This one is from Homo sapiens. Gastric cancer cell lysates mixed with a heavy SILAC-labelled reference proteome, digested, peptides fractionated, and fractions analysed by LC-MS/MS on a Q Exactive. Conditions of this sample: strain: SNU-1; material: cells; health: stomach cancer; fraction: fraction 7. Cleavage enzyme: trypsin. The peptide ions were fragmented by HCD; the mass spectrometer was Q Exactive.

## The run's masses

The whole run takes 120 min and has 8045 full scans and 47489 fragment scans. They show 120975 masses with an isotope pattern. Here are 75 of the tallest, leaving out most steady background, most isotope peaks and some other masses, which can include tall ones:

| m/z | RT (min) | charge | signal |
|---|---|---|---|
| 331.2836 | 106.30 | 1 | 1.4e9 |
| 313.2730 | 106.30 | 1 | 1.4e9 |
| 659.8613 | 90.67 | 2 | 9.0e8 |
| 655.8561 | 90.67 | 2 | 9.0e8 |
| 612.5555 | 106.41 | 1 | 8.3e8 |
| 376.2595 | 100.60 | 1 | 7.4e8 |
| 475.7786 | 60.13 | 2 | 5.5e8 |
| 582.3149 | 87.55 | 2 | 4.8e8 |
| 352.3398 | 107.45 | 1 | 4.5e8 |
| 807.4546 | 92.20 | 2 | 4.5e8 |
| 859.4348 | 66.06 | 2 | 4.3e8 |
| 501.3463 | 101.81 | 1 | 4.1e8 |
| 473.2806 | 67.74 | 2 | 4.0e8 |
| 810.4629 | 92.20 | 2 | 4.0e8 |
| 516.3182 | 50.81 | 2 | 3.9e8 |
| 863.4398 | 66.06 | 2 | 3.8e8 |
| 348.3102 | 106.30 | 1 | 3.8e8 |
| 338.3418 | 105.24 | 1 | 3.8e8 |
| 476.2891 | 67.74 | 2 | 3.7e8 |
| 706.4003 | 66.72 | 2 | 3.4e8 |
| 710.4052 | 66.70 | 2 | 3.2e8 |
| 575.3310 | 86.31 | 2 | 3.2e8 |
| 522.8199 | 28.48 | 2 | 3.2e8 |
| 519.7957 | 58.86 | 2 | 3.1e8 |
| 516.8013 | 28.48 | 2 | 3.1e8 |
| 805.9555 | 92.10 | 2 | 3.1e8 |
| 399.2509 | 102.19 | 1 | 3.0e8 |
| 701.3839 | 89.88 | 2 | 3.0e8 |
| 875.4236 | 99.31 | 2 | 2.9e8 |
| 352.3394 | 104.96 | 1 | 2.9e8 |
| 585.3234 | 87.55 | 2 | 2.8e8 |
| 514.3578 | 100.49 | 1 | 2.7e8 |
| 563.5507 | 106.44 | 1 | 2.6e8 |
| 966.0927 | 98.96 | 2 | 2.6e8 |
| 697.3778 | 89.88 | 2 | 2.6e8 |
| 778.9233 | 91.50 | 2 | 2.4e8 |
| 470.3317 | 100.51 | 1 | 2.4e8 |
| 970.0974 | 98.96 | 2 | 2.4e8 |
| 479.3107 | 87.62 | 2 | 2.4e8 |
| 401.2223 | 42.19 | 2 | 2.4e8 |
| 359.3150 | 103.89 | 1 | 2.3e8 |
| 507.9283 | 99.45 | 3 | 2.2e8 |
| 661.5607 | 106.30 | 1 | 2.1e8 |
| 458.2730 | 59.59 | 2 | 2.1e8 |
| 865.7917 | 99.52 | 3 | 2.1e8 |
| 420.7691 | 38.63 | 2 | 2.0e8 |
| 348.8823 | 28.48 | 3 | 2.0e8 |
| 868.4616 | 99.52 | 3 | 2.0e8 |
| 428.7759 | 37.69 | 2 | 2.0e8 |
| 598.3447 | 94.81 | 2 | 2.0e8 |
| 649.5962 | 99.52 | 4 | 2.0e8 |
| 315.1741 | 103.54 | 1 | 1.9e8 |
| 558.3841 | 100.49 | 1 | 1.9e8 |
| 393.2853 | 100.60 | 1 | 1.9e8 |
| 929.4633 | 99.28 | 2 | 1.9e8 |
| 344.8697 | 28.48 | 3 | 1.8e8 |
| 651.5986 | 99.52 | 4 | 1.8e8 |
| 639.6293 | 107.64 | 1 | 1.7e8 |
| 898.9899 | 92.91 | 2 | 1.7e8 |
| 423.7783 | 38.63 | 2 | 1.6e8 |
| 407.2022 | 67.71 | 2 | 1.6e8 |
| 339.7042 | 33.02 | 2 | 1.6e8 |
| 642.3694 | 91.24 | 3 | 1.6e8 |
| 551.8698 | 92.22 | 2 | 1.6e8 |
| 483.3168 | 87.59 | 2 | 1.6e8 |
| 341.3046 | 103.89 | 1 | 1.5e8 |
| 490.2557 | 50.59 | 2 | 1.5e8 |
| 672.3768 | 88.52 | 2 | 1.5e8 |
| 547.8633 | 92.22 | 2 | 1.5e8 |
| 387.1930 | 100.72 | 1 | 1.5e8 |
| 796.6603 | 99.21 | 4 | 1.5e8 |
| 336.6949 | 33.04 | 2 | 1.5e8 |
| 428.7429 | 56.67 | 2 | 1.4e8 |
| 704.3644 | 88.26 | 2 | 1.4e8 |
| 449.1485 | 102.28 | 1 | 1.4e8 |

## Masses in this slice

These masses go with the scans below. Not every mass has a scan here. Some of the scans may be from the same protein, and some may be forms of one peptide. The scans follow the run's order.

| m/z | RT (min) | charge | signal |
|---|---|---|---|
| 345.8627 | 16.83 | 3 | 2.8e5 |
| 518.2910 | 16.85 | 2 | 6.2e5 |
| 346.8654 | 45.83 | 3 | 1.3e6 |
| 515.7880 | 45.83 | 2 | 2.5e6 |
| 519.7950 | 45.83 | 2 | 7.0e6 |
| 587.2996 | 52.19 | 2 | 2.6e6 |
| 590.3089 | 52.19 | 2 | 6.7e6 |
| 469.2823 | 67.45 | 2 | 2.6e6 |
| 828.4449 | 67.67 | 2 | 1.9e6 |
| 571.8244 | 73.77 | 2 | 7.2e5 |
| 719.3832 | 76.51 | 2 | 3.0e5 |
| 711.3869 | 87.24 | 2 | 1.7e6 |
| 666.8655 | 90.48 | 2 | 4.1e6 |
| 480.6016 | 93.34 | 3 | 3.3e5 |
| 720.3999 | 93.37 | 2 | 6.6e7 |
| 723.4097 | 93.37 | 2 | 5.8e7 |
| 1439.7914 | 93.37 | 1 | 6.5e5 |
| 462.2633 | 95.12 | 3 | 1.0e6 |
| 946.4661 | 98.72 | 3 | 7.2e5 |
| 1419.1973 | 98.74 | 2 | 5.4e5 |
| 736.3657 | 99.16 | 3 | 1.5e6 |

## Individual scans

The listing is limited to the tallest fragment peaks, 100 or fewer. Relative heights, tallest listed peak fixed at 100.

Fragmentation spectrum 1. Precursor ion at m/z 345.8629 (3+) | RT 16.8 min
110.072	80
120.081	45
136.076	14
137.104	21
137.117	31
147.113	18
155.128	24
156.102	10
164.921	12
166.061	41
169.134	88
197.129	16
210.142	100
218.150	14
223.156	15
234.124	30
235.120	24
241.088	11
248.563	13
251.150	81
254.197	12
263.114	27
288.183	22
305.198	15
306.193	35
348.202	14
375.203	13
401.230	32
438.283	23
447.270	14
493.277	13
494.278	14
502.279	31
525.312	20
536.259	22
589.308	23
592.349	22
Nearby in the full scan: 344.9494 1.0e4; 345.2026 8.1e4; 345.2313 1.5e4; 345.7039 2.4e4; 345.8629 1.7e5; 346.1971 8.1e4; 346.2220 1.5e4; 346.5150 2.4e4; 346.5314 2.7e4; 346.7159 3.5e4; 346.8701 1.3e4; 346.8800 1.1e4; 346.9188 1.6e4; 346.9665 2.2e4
Interpretation: IHPVSTM[Oxidation]VK[Label:13C(6)15N(2)] 99%
Interpreted peaks:
155.128: y1
254.197: y2
401.230: y3
502.279: y4
589.308: y5
251.150: b2
348.202: b3
447.270: b4
137.117: y1-H2O
438.283: y4-CH4SO
525.312: y5-CH4SO
223.156: a2
110.072: imm. H

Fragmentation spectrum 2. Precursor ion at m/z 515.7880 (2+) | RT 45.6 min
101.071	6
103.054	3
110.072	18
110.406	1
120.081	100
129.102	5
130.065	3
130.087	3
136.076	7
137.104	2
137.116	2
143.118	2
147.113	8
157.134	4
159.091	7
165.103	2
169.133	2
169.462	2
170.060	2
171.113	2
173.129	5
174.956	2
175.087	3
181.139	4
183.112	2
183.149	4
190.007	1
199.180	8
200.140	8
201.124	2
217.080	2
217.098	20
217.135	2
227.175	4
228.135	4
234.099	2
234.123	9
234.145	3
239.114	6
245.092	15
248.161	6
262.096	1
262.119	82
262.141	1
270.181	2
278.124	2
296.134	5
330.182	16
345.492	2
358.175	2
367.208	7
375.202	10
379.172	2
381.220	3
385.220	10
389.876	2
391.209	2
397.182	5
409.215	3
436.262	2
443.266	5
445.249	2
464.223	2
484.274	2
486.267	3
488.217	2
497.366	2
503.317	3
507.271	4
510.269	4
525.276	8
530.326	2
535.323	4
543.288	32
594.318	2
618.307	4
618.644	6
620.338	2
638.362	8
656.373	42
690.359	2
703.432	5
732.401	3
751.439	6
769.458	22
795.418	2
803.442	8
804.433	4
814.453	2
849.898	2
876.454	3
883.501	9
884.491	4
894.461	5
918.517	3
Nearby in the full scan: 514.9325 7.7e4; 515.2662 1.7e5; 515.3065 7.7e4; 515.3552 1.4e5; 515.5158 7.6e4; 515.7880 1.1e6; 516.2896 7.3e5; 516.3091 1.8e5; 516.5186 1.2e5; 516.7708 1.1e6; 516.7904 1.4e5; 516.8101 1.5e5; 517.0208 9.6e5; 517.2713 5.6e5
Interpretation: FNILGTHTK 99%
Interpreted peaks:
147.113: y1
248.161: y2
385.220: y3
486.267: y4
543.288: y5
656.373: y6
769.458: y7
883.501: y8
262.119: b2
375.202: b3
129.102: y1-H2O
130.087: y1-NH3
367.208: y3-H2O
525.276: y5-H2O
638.362: y6-H2O
751.439: y7-H2O
245.092: b2-NH3
358.175: b3-NH3
234.123: a2
507.271: p-NH3^2
143.118: internal-LG-CO
171.113: internal-LG
199.180: internal-IL-CO
200.140: internal-NI-CO
227.175: internal-IL
228.135: internal-NI
239.114: internal-TH
278.124: internal-GTH-H2O
296.134: internal-GTH
397.182: internal-GTHT
110.072: imm. H
120.081: imm. F

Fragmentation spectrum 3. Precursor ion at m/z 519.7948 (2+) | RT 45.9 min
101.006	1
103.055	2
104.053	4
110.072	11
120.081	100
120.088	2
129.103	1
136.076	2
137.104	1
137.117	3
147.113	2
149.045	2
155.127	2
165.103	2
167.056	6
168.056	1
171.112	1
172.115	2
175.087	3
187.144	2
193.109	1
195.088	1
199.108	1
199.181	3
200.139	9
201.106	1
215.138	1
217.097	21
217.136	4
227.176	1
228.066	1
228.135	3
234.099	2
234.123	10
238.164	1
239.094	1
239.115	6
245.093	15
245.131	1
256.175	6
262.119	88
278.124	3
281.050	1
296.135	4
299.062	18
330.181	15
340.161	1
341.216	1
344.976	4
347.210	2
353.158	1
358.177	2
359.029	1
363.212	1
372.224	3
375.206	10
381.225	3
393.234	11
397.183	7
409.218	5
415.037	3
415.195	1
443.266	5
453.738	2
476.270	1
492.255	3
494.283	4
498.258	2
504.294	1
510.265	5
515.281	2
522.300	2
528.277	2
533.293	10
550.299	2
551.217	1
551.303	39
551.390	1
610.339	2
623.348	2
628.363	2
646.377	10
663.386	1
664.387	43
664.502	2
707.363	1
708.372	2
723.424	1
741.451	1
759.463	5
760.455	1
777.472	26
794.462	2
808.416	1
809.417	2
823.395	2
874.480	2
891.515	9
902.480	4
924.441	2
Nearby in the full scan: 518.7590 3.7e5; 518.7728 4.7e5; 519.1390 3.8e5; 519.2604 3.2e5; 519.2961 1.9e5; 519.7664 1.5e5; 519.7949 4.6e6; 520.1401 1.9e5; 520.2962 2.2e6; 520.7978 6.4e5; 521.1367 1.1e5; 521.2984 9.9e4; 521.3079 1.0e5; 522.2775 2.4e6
Relative to scan 2, the neutral mass is about 8.01 Da heavier. The peaks in common include that scan's b2 and b3. Moved by the same mass: scan 2's y1 to 155.127, y2 to 256.175, y3 to 393.234, y4 to 494.283, y5 to 551.303.
Interpretation: FNILGTHTK[Label:13C(6)15N(2)] 99%
Interpreted peaks:
155.127: y1
256.175: y2
393.234: y3
494.283: y4
551.303: y5
664.387: y6
777.472: y7
891.515: y8
262.119: b2
375.206: b3
137.117: y1-H2O
238.164: y2-H2O
476.270: y4-H2O
533.293: y5-H2O
646.377: y6-H2O
759.463: y7-H2O
874.480: y8-NH3
245.093: b2-NH3
358.177: b3-NH3
234.123: a2
347.210: a3
171.112: internal-LG
199.181: internal-IL-CO
200.139: internal-NI-CO
227.176: internal-IL
228.135: internal-NI
239.115: internal-TH
278.124: internal-GTH-H2O
296.135: internal-GTH
340.161: internal-THT
341.216: internal-NIL
397.183: internal-GTHT
409.218: internal-LGTH
110.072: imm. H
120.081: imm. F

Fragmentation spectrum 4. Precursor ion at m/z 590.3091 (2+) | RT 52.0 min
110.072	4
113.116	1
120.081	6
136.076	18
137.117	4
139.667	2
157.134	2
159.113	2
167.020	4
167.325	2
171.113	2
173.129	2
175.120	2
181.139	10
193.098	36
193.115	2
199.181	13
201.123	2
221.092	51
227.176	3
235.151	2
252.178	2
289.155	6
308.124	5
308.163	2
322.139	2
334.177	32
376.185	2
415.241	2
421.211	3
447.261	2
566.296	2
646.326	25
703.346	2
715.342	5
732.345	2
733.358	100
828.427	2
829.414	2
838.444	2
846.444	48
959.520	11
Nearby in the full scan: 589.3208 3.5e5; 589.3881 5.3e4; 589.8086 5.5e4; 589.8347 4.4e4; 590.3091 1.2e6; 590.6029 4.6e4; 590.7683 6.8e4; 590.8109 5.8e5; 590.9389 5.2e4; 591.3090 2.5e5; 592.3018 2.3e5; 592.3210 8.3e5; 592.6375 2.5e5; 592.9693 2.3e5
Interpretation: GYLISGSSYAR[Label:13C(6)] 99%
Interpreted peaks:
181.139: y1
252.178: y2
415.241: y3
646.326: y6
733.358: y7
846.444: y8
959.520: y9
221.092: b2
334.177: b3
447.261: b4
235.151: y2-NH3
715.342: y7-H2O
828.427: y8-H2O
829.414: y8-NH3
193.098: a2
173.129: internal-IS-CO
199.181: internal-LI-CO
201.123: internal-IS
227.176: internal-LI
322.139: internal-SYA
136.076: imm. Y

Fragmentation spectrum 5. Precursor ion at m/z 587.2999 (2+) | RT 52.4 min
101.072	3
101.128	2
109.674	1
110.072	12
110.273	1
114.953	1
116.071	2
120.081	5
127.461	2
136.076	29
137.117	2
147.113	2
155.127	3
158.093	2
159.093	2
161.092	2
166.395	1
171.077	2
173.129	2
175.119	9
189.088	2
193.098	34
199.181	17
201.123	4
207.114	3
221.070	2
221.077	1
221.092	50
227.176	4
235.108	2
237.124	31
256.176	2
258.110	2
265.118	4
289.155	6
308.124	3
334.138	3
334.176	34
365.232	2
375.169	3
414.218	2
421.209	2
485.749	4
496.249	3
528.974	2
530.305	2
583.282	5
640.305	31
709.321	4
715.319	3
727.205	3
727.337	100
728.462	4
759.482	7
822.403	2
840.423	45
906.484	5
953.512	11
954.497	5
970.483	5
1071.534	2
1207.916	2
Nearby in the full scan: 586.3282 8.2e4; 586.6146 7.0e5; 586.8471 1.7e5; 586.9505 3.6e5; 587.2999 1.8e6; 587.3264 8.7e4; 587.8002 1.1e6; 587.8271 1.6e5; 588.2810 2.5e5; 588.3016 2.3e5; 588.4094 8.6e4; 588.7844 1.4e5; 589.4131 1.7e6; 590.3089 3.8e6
Compared with scan 4, the neutral mass is about 6.02 Da lighter. Recurring here: scan 4's b2 and b3. Shifted by that mass: scan 4's y1 to 175.119, y6 to 640.305, y7 to 727.337, y8 to 840.423, y9 to 953.512.
Interpretation: GYLISGSSYAR 99%
Interpreted peaks:
175.119: y1
496.249: y4
583.282: y5
640.305: y6
727.337: y7
840.423: y8
953.512: y9
221.092: b2
334.176: b3
158.093: y1-NH3
709.321: y7-H2O
822.403: y8-H2O
193.098: a2
173.129: internal-IS-CO
199.181: internal-LI-CO
201.123: internal-IS
207.114: internal-YA-CO
227.176: internal-LI
235.108: internal-YA
136.076: imm. Y

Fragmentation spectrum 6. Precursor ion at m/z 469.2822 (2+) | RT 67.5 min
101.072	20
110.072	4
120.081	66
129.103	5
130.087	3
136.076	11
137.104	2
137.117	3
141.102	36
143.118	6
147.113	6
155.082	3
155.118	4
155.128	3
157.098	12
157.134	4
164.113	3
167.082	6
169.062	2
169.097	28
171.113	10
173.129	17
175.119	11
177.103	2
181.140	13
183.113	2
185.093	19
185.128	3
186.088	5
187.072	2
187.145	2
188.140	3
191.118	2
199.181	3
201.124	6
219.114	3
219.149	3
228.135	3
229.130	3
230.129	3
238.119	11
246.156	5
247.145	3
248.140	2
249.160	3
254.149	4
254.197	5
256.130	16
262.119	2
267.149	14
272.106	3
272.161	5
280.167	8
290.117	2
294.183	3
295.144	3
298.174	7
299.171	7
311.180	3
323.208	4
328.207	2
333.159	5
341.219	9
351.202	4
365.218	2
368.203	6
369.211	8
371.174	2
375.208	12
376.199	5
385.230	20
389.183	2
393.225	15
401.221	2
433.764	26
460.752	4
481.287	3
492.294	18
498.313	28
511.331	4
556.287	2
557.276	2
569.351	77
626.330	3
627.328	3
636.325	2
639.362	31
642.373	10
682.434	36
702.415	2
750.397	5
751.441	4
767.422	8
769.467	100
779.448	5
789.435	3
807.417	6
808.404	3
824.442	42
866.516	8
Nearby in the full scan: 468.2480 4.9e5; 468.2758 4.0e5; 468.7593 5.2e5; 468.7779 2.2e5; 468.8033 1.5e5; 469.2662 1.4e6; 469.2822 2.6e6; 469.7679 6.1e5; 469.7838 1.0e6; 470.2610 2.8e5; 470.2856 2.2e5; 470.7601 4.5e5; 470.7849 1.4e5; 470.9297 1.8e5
Interpretation: APSIALGFR[Label:13C(6)] 99%
Interpreted peaks:
181.140: y1
328.207: y2
385.230: y3
498.313: y4
569.351: y5
682.434: y6
769.467: y7
866.516: y8
433.764: y8^2
169.097: b2
256.130: b3
369.211: b4
164.113: y1-NH3
311.180: y2-NH3
368.203: y3-NH3
481.287: y4-NH3
238.119: b3-H2O
351.202: b4-H2O
141.102: a2
228.135: a3
341.219: a4
143.118: internal-LG-CO
157.098: internal-PS-CO
157.134: internal-IA-CO
167.082: internal-PS-H2O
171.113: internal-LG
173.129: internal-SI-CO
183.113: internal-SI-H2O
185.093: internal-PS
185.128: internal-IA
201.124: internal-SI
254.149: internal-SIA-H2O
272.161: internal-SIA
280.167: internal-PSI-H2O
298.174: internal-PSI
120.081: imm. F

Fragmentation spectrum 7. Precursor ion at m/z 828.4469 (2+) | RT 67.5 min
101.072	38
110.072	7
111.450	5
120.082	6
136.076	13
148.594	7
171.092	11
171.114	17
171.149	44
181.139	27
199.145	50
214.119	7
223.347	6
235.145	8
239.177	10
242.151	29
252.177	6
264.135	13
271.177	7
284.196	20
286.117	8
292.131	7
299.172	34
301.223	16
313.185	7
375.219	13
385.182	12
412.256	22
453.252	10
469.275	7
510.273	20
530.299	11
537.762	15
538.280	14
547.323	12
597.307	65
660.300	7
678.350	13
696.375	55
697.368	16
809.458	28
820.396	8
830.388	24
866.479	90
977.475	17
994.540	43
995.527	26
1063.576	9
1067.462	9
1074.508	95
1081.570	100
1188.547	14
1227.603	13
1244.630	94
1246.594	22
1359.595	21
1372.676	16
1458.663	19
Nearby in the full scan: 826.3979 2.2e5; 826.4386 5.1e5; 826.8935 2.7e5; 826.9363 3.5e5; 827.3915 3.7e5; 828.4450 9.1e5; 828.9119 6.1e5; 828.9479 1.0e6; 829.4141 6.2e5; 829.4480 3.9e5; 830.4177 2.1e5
Interpretation: LGLQYSQGLVSGSNAR[Label:13C(6)] 99%
Interpreted peaks:
181.139: y1
252.177: y2
453.252: y4
510.273: y5
597.307: y6
696.375: y7
809.458: y8
866.479: y9
994.540: y10
1081.570: y11
1244.630: y12
171.114: b2
284.196: b3
412.256: b4
1227.603: y12-NH3
242.151: internal-LQ
264.135: internal-QY-CO
292.131: internal-QY
299.172: internal-GLQ
101.072: imm. Q
136.076: imm. Y

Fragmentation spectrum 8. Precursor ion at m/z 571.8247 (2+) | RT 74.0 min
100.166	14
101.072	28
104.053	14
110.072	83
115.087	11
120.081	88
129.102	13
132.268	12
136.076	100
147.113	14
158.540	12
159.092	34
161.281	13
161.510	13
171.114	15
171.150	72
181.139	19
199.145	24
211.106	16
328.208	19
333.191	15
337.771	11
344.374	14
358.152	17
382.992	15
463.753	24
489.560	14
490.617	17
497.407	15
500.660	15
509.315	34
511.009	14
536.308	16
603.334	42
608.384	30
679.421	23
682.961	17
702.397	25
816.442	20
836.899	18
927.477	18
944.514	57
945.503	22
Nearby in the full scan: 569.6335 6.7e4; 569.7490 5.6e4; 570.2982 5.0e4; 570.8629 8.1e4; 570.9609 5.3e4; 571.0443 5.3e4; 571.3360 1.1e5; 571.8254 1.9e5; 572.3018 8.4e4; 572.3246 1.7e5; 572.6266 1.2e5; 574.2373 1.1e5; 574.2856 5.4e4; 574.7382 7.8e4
Interpretation: VVQNVFQFR[Label:13C(6)] 99%
Interpreted peaks:
181.139: y1
328.208: y2
603.334: y4
702.397: y5
816.442: y6
944.514: y7
199.145: b2
927.477: y7-NH3
171.150: a2
101.072: imm. Q
120.081: imm. F

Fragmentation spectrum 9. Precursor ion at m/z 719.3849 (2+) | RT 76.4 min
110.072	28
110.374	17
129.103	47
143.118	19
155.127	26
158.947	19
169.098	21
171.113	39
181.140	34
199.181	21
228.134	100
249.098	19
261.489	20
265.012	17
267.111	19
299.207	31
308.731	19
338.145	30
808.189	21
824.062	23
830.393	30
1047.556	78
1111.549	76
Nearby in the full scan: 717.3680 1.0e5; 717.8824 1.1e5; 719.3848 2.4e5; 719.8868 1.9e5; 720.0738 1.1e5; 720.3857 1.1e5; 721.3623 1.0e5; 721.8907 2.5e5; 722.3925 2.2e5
Interpretation: AVGVPALGFSPM[Oxidation]NR[Label:13C(6)] 80% / anything else 20%
Interpreted peaks:
181.140: y1
830.393: y7
171.113: b2
228.134: b3
143.118: a2

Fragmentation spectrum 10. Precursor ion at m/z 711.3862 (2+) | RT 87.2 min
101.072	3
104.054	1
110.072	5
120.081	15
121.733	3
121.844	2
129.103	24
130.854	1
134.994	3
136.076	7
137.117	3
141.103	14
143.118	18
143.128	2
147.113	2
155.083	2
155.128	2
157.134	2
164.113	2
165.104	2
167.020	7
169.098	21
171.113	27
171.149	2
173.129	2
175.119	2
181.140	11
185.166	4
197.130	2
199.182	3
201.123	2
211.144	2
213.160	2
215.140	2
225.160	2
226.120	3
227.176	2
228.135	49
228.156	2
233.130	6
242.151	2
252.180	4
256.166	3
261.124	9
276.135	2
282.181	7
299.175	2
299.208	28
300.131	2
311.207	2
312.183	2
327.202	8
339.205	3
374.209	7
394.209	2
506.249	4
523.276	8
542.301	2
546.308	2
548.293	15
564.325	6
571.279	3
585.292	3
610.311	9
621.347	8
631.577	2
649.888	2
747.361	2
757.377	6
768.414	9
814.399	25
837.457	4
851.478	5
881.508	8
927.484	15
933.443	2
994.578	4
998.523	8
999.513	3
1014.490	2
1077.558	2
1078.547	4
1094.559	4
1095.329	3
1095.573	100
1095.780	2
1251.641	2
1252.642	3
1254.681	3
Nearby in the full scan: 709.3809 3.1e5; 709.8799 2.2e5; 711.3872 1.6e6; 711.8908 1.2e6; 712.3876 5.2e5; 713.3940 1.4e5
Interpretation: AVGVPALGFSPMNR[Label:13C(6)] 99%
Interpreted peaks:
181.140: y1
523.276: y4
610.311: y5
757.377: y6
814.399: y7
927.484: y8
998.523: y9
1095.573: y10
548.293: y10^2
171.113: b2
228.135: b3
327.202: b4
164.113: y1-NH3
506.249: y4-NH3
1077.558: y10-H2O
1078.547: y10-NH3
143.118: a2
299.208: a4
141.103: internal-PA-CO
169.098: internal-PA
197.130: internal-VP
242.151: internal-ALG
256.166: internal-VGV
282.181: internal-PAL
339.205: internal-PALG
104.054: imm. M
120.081: imm. F

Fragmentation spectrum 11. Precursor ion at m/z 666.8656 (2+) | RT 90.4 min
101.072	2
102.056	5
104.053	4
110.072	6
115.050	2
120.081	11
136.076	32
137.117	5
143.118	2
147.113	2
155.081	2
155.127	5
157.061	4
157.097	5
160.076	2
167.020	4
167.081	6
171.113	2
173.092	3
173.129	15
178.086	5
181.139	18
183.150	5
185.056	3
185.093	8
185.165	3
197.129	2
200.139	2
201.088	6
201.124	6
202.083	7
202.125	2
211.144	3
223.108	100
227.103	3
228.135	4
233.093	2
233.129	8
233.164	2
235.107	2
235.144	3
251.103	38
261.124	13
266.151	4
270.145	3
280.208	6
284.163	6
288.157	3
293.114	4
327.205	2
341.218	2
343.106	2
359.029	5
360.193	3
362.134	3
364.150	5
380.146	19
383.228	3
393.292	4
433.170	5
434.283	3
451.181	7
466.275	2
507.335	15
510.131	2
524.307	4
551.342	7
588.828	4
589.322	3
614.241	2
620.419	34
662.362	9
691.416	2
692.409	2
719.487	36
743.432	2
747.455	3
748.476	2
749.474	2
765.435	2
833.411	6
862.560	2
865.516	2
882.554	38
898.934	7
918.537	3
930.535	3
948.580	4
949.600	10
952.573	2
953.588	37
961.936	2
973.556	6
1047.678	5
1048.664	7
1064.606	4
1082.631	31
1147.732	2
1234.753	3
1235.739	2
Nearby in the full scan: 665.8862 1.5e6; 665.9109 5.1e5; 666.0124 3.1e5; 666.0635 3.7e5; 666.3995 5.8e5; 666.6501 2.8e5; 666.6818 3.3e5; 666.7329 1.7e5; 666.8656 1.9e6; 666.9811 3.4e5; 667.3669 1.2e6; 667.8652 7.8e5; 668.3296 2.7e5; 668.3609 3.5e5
Interpretation: SYEAYVLNIVR[Label:13C(6)] 99%
Interpreted peaks:
181.139: y1
280.208: y2
393.292: y3
507.335: y4
620.419: y5
719.487: y6
882.554: y7
953.588: y8
1082.631: y9
251.103: b2
380.146: b3
451.181: b4
614.241: b5
233.093: b2-H2O
362.134: b3-H2O
433.170: b4-H2O
223.108: a2
173.092: internal-EA-CO
200.139: internal-LN-CO
201.088: internal-EA
228.135: internal-LN
235.107: internal-AY
293.114: internal-YE
327.205: internal-VLN
341.218: internal-LNI
364.150: internal-YEA
102.056: imm. E
136.076: imm. Y

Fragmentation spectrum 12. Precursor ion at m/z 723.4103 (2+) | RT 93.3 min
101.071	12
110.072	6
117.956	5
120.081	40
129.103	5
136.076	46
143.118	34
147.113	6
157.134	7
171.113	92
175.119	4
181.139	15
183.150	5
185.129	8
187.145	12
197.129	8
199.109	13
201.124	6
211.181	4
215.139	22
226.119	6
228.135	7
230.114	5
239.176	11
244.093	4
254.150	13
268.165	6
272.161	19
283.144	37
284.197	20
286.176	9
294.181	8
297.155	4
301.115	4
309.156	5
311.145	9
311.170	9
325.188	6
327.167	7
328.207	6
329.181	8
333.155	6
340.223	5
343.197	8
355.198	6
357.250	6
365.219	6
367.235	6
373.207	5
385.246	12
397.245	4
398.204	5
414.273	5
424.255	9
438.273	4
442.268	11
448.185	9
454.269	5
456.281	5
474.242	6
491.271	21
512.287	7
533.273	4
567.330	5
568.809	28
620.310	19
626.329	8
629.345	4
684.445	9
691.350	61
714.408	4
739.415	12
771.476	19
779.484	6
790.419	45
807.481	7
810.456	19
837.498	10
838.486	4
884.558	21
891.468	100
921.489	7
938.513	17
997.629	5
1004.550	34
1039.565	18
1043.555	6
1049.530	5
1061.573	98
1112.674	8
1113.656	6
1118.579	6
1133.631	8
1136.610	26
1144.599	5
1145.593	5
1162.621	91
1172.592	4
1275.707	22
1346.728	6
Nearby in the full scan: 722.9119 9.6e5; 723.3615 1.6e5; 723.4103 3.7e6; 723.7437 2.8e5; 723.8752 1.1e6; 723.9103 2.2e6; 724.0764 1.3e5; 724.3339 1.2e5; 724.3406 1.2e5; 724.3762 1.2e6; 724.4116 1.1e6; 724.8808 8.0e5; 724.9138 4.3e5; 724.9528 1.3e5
Interpretation: VALTGLTVAEYFR[Label:13C(6)] 99%
Interpreted peaks:
181.139: y1
328.207: y2
491.271: y3
620.310: y4
691.350: y5
790.419: y6
891.468: y7
1004.550: y8
1061.573: y9
1162.621: y10
1275.707: y11
171.113: b2
284.197: b3
385.246: b4
442.268: b5
474.242: y3-NH3
1043.555: y9-H2O
1145.593: y10-NH3
629.345: y11-H2O^2
367.235: b4-H2O
424.255: b5-H2O
143.118: a2
357.250: a4
414.273: a5
714.408: p-H2O^2
157.134: internal-AL-CO
185.129: internal-AL
187.145: internal-LT-CO
197.129: internal-LT-H2O
201.124: internal-TV
215.139: internal-LT
254.150: internal-LTG-H2O
268.165: internal-ALT-H2O
272.161: internal-LTG
286.176: internal-ALT
343.197: internal-ALTG
373.207: internal-TGLT
120.081: imm. F
136.076: imm. Y

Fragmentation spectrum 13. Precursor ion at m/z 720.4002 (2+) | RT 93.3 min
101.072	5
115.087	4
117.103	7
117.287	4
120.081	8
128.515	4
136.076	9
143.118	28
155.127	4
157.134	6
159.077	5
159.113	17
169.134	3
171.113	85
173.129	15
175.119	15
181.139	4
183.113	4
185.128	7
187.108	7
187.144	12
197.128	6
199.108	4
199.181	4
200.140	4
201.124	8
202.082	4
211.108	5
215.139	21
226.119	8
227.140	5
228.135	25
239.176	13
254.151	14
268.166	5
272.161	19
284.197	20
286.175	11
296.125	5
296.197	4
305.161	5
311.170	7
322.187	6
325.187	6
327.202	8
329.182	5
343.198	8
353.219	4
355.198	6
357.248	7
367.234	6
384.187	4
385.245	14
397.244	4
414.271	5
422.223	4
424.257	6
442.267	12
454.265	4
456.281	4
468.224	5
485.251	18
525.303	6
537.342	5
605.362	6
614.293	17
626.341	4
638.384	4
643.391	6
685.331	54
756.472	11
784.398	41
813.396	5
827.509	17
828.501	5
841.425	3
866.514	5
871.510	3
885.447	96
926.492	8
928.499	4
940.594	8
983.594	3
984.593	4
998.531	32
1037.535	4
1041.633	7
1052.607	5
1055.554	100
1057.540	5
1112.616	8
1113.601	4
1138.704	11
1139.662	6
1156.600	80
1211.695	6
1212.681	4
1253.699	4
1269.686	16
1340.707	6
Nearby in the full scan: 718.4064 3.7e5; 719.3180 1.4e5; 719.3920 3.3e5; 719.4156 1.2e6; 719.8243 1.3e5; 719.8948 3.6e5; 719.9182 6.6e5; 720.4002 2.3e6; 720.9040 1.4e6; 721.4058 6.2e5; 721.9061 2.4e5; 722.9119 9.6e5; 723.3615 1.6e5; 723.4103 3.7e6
Against scan 12, the neutral mass is about 6.02 Da lighter. Shared peaks include that scan's b2, b3, b4 and b5. Moved by the same mass: scan 12's y1 to 175.119, y2 to 322.187, y3 to 485.251, y4 to 614.293, y5 to 685.331.
Interpretation: VALTGLTVAEYFR 99%
Interpreted peaks:
175.119: y1
322.187: y2
485.251: y3
614.293: y4
685.331: y5
784.398: y6
885.447: y7
998.531: y8
1055.554: y9
1156.600: y10
1269.686: y11
171.113: b2
284.197: b3
385.245: b4
442.267: b5
305.161: y2-NH3
468.224: y3-NH3
384.187: y6-NH3^2
1037.535: y9-H2O
626.341: y11-H2O^2
367.234: b4-H2O
424.257: b5-H2O
537.342: b6-H2O
638.384: b7-H2O
143.118: a2
357.248: a4
414.271: a5
157.134: internal-AL-CO
159.077: internal-TG
173.129: internal-TV-CO
183.113: internal-TV-H2O
185.128: internal-AL
187.144: internal-LT-CO
197.128: internal-LT-H2O
201.124: internal-TV
215.139: internal-LT
254.151: internal-LTG-H2O
268.166: internal-ALT-H2O
272.161: internal-LTG
286.175: internal-ALT
343.198: internal-ALTG
120.081: imm. F
136.076: imm. Y

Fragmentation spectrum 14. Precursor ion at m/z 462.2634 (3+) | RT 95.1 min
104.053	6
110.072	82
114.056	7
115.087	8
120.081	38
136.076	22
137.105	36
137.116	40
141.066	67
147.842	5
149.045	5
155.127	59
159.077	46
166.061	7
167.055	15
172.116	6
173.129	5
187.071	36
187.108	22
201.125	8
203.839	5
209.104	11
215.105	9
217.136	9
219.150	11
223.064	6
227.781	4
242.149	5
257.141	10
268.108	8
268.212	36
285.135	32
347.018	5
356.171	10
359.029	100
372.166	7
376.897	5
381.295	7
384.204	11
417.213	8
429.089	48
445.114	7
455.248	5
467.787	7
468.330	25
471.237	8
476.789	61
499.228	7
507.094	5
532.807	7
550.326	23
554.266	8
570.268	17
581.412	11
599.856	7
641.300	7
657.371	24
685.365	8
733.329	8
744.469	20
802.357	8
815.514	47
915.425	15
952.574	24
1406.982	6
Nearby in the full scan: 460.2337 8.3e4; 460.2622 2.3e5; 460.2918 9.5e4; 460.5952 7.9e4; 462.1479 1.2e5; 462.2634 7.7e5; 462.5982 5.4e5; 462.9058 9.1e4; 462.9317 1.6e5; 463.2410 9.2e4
Interpretation: ADVFHAYLSLLK[Label:13C(6)15N(2)] 99%
Interpreted peaks:
155.127: y1
268.212: y2
381.295: y3
468.330: y4
581.412: y5
744.469: y6
815.514: y7
952.574: y8
476.789: y8^2
550.326: y9^2
599.856: y10^2
657.371: y11^2
187.071: b2
570.268: b5
641.300: b6
137.116: y1-H2O
467.787: y8-H2O^2
159.077: a2
173.129: internal-LS-CO
187.108: internal-DV-CO
201.125: internal-LS
209.104: internal-HA
215.105: internal-DV
257.141: internal-FH-CO
285.135: internal-FH
356.171: internal-FHA
372.166: internal-HAY
384.204: internal-VFH
499.228: internal-DVFH
110.072: imm. H
120.081: imm. F
136.076: imm. Y

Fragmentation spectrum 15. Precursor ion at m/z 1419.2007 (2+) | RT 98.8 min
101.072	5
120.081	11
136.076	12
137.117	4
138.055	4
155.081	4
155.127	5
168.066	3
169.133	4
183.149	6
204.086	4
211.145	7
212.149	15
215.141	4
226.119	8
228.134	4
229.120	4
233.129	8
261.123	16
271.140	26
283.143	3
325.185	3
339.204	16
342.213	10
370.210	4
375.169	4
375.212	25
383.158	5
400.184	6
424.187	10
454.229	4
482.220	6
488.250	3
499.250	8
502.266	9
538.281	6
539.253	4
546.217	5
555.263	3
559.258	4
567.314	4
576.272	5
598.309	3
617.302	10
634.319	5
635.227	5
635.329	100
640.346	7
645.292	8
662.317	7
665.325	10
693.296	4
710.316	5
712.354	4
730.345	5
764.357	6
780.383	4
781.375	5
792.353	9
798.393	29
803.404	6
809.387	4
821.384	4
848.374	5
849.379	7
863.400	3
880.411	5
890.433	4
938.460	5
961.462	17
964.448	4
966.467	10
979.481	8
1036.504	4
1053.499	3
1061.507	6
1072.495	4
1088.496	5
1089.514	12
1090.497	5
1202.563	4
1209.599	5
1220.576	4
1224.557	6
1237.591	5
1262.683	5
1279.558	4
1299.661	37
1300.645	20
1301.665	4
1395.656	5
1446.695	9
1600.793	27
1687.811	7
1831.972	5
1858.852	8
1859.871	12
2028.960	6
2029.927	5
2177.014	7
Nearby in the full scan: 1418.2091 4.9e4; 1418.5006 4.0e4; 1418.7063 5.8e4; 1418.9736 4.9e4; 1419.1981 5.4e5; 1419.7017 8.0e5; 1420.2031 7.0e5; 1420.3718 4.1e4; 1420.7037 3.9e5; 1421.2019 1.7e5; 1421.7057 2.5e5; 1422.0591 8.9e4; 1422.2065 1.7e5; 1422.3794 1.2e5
Interpretation: VGNVEYFGLGNSPGFPLQYYPYYGK[Label:13C(6)15N(2)] 90%
Interpreted peaks:
155.127: y1
212.149: y2
375.212: y3
538.281: y4
635.329: y5
798.393: y6
961.462: y7
1089.514: y8
1299.661: y10
1446.695: y11
1600.793: y13
1687.811: y14
2028.960: y18
271.140: b3
370.210: b4
499.250: b5
662.317: b6
809.387: b7
979.481: b9
1036.504: b10
1237.591: b12
137.117: y1-H2O
781.375: y6-NH3
1072.495: y8-NH3
482.220: b5-NH3
645.292: b6-NH3
792.353: b7-NH3
849.379: b8-NH3
1220.576: b12-NH3
1859.871: b18-NH3
342.213: a4
634.319: a6
1209.599: a12
155.081: internal-PG
183.149: internal-PL-CO
211.145: internal-PL
228.134: internal-GLG
229.120: internal-VE
233.129: internal-YP-CO
261.123: internal-YP
339.204: internal-PLQ
400.184: internal-GNVE
424.187: internal-YYP
502.266: internal-PLQY
539.253: internal-VEYF
640.346: internal-PGFPLQ
101.072: imm. Q
120.081: imm. F
136.076: imm. Y

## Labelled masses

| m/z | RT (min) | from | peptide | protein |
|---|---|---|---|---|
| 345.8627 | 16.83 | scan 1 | IHPVSTM[Oxidation]VK[Label:13C(6)15N(2)] | LDHB |
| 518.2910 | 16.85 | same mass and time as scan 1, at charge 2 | IHPVSTM[Oxidation]VK[Label:13C(6)15N(2)] | LDHB |
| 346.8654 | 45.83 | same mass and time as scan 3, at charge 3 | FNILGTHTK[Label:13C(6)15N(2)] | STAT1 |
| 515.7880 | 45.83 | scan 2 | FNILGTHTK | STAT1 |
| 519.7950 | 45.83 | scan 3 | FNILGTHTK[Label:13C(6)15N(2)] | STAT1 |
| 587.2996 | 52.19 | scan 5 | GYLISGSSYAR | CAND1 |
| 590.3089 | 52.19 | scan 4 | GYLISGSSYAR[Label:13C(6)] | CAND1 |
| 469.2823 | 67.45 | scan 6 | APSIALGFR[Label:13C(6)] | MFSD10 |
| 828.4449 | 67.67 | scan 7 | LGLQYSQGLVSGSNAR[Label:13C(6)] | EIF2B4 |
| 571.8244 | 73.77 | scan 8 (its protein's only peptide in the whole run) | VVQNVFQFR[Label:13C(6)] | TFB1M (rests on one peptide) |
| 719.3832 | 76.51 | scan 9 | AVGVPALGFSPM[Oxidation]NR[Label:13C(6)] (uncertain) | ACY1, if the peptide is right |
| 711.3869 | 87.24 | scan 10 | AVGVPALGFSPMNR[Label:13C(6)] | ACY1 |
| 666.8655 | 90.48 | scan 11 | SYEAYVLNIVR[Label:13C(6)] | ATP1B1 |
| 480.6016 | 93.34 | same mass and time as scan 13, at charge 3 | VALTGLTVAEYFR | ATP5F1B |
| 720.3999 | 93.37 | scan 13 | VALTGLTVAEYFR | ATP5F1B |
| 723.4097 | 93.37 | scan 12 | VALTGLTVAEYFR[Label:13C(6)] | ATP5F1B |
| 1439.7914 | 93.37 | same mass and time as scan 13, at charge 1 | VALTGLTVAEYFR | ATP5F1B |
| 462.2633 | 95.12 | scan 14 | ADVFHAYLSLLK[Label:13C(6)15N(2)] | CAND1 |
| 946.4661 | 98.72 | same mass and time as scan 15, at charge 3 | VGNVEYFGLGNSPGFPLQYYPYYGK[Label:13C(6)15N(2)] | ATP1B1 |
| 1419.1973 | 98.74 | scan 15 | VGNVEYFGLGNSPGFPLQYYPYYGK[Label:13C(6)15N(2)] | ATP1B1 |
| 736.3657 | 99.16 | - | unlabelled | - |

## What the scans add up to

- Scans 4, 5 and 14: 2 peptides of Cullin-associated NEDD8-dissociated protein 1 (CAND1, Q86VP6). These scans cover residues 392-403 and 972-982 of its 1230 residues.
- Scans 11 and 15: 2 peptides of Sodium/potassium-transporting ATPase subunit beta-1 (ATP1B1, P05026). These scans cover residues 97-107 and 224-248 of its 303 residues.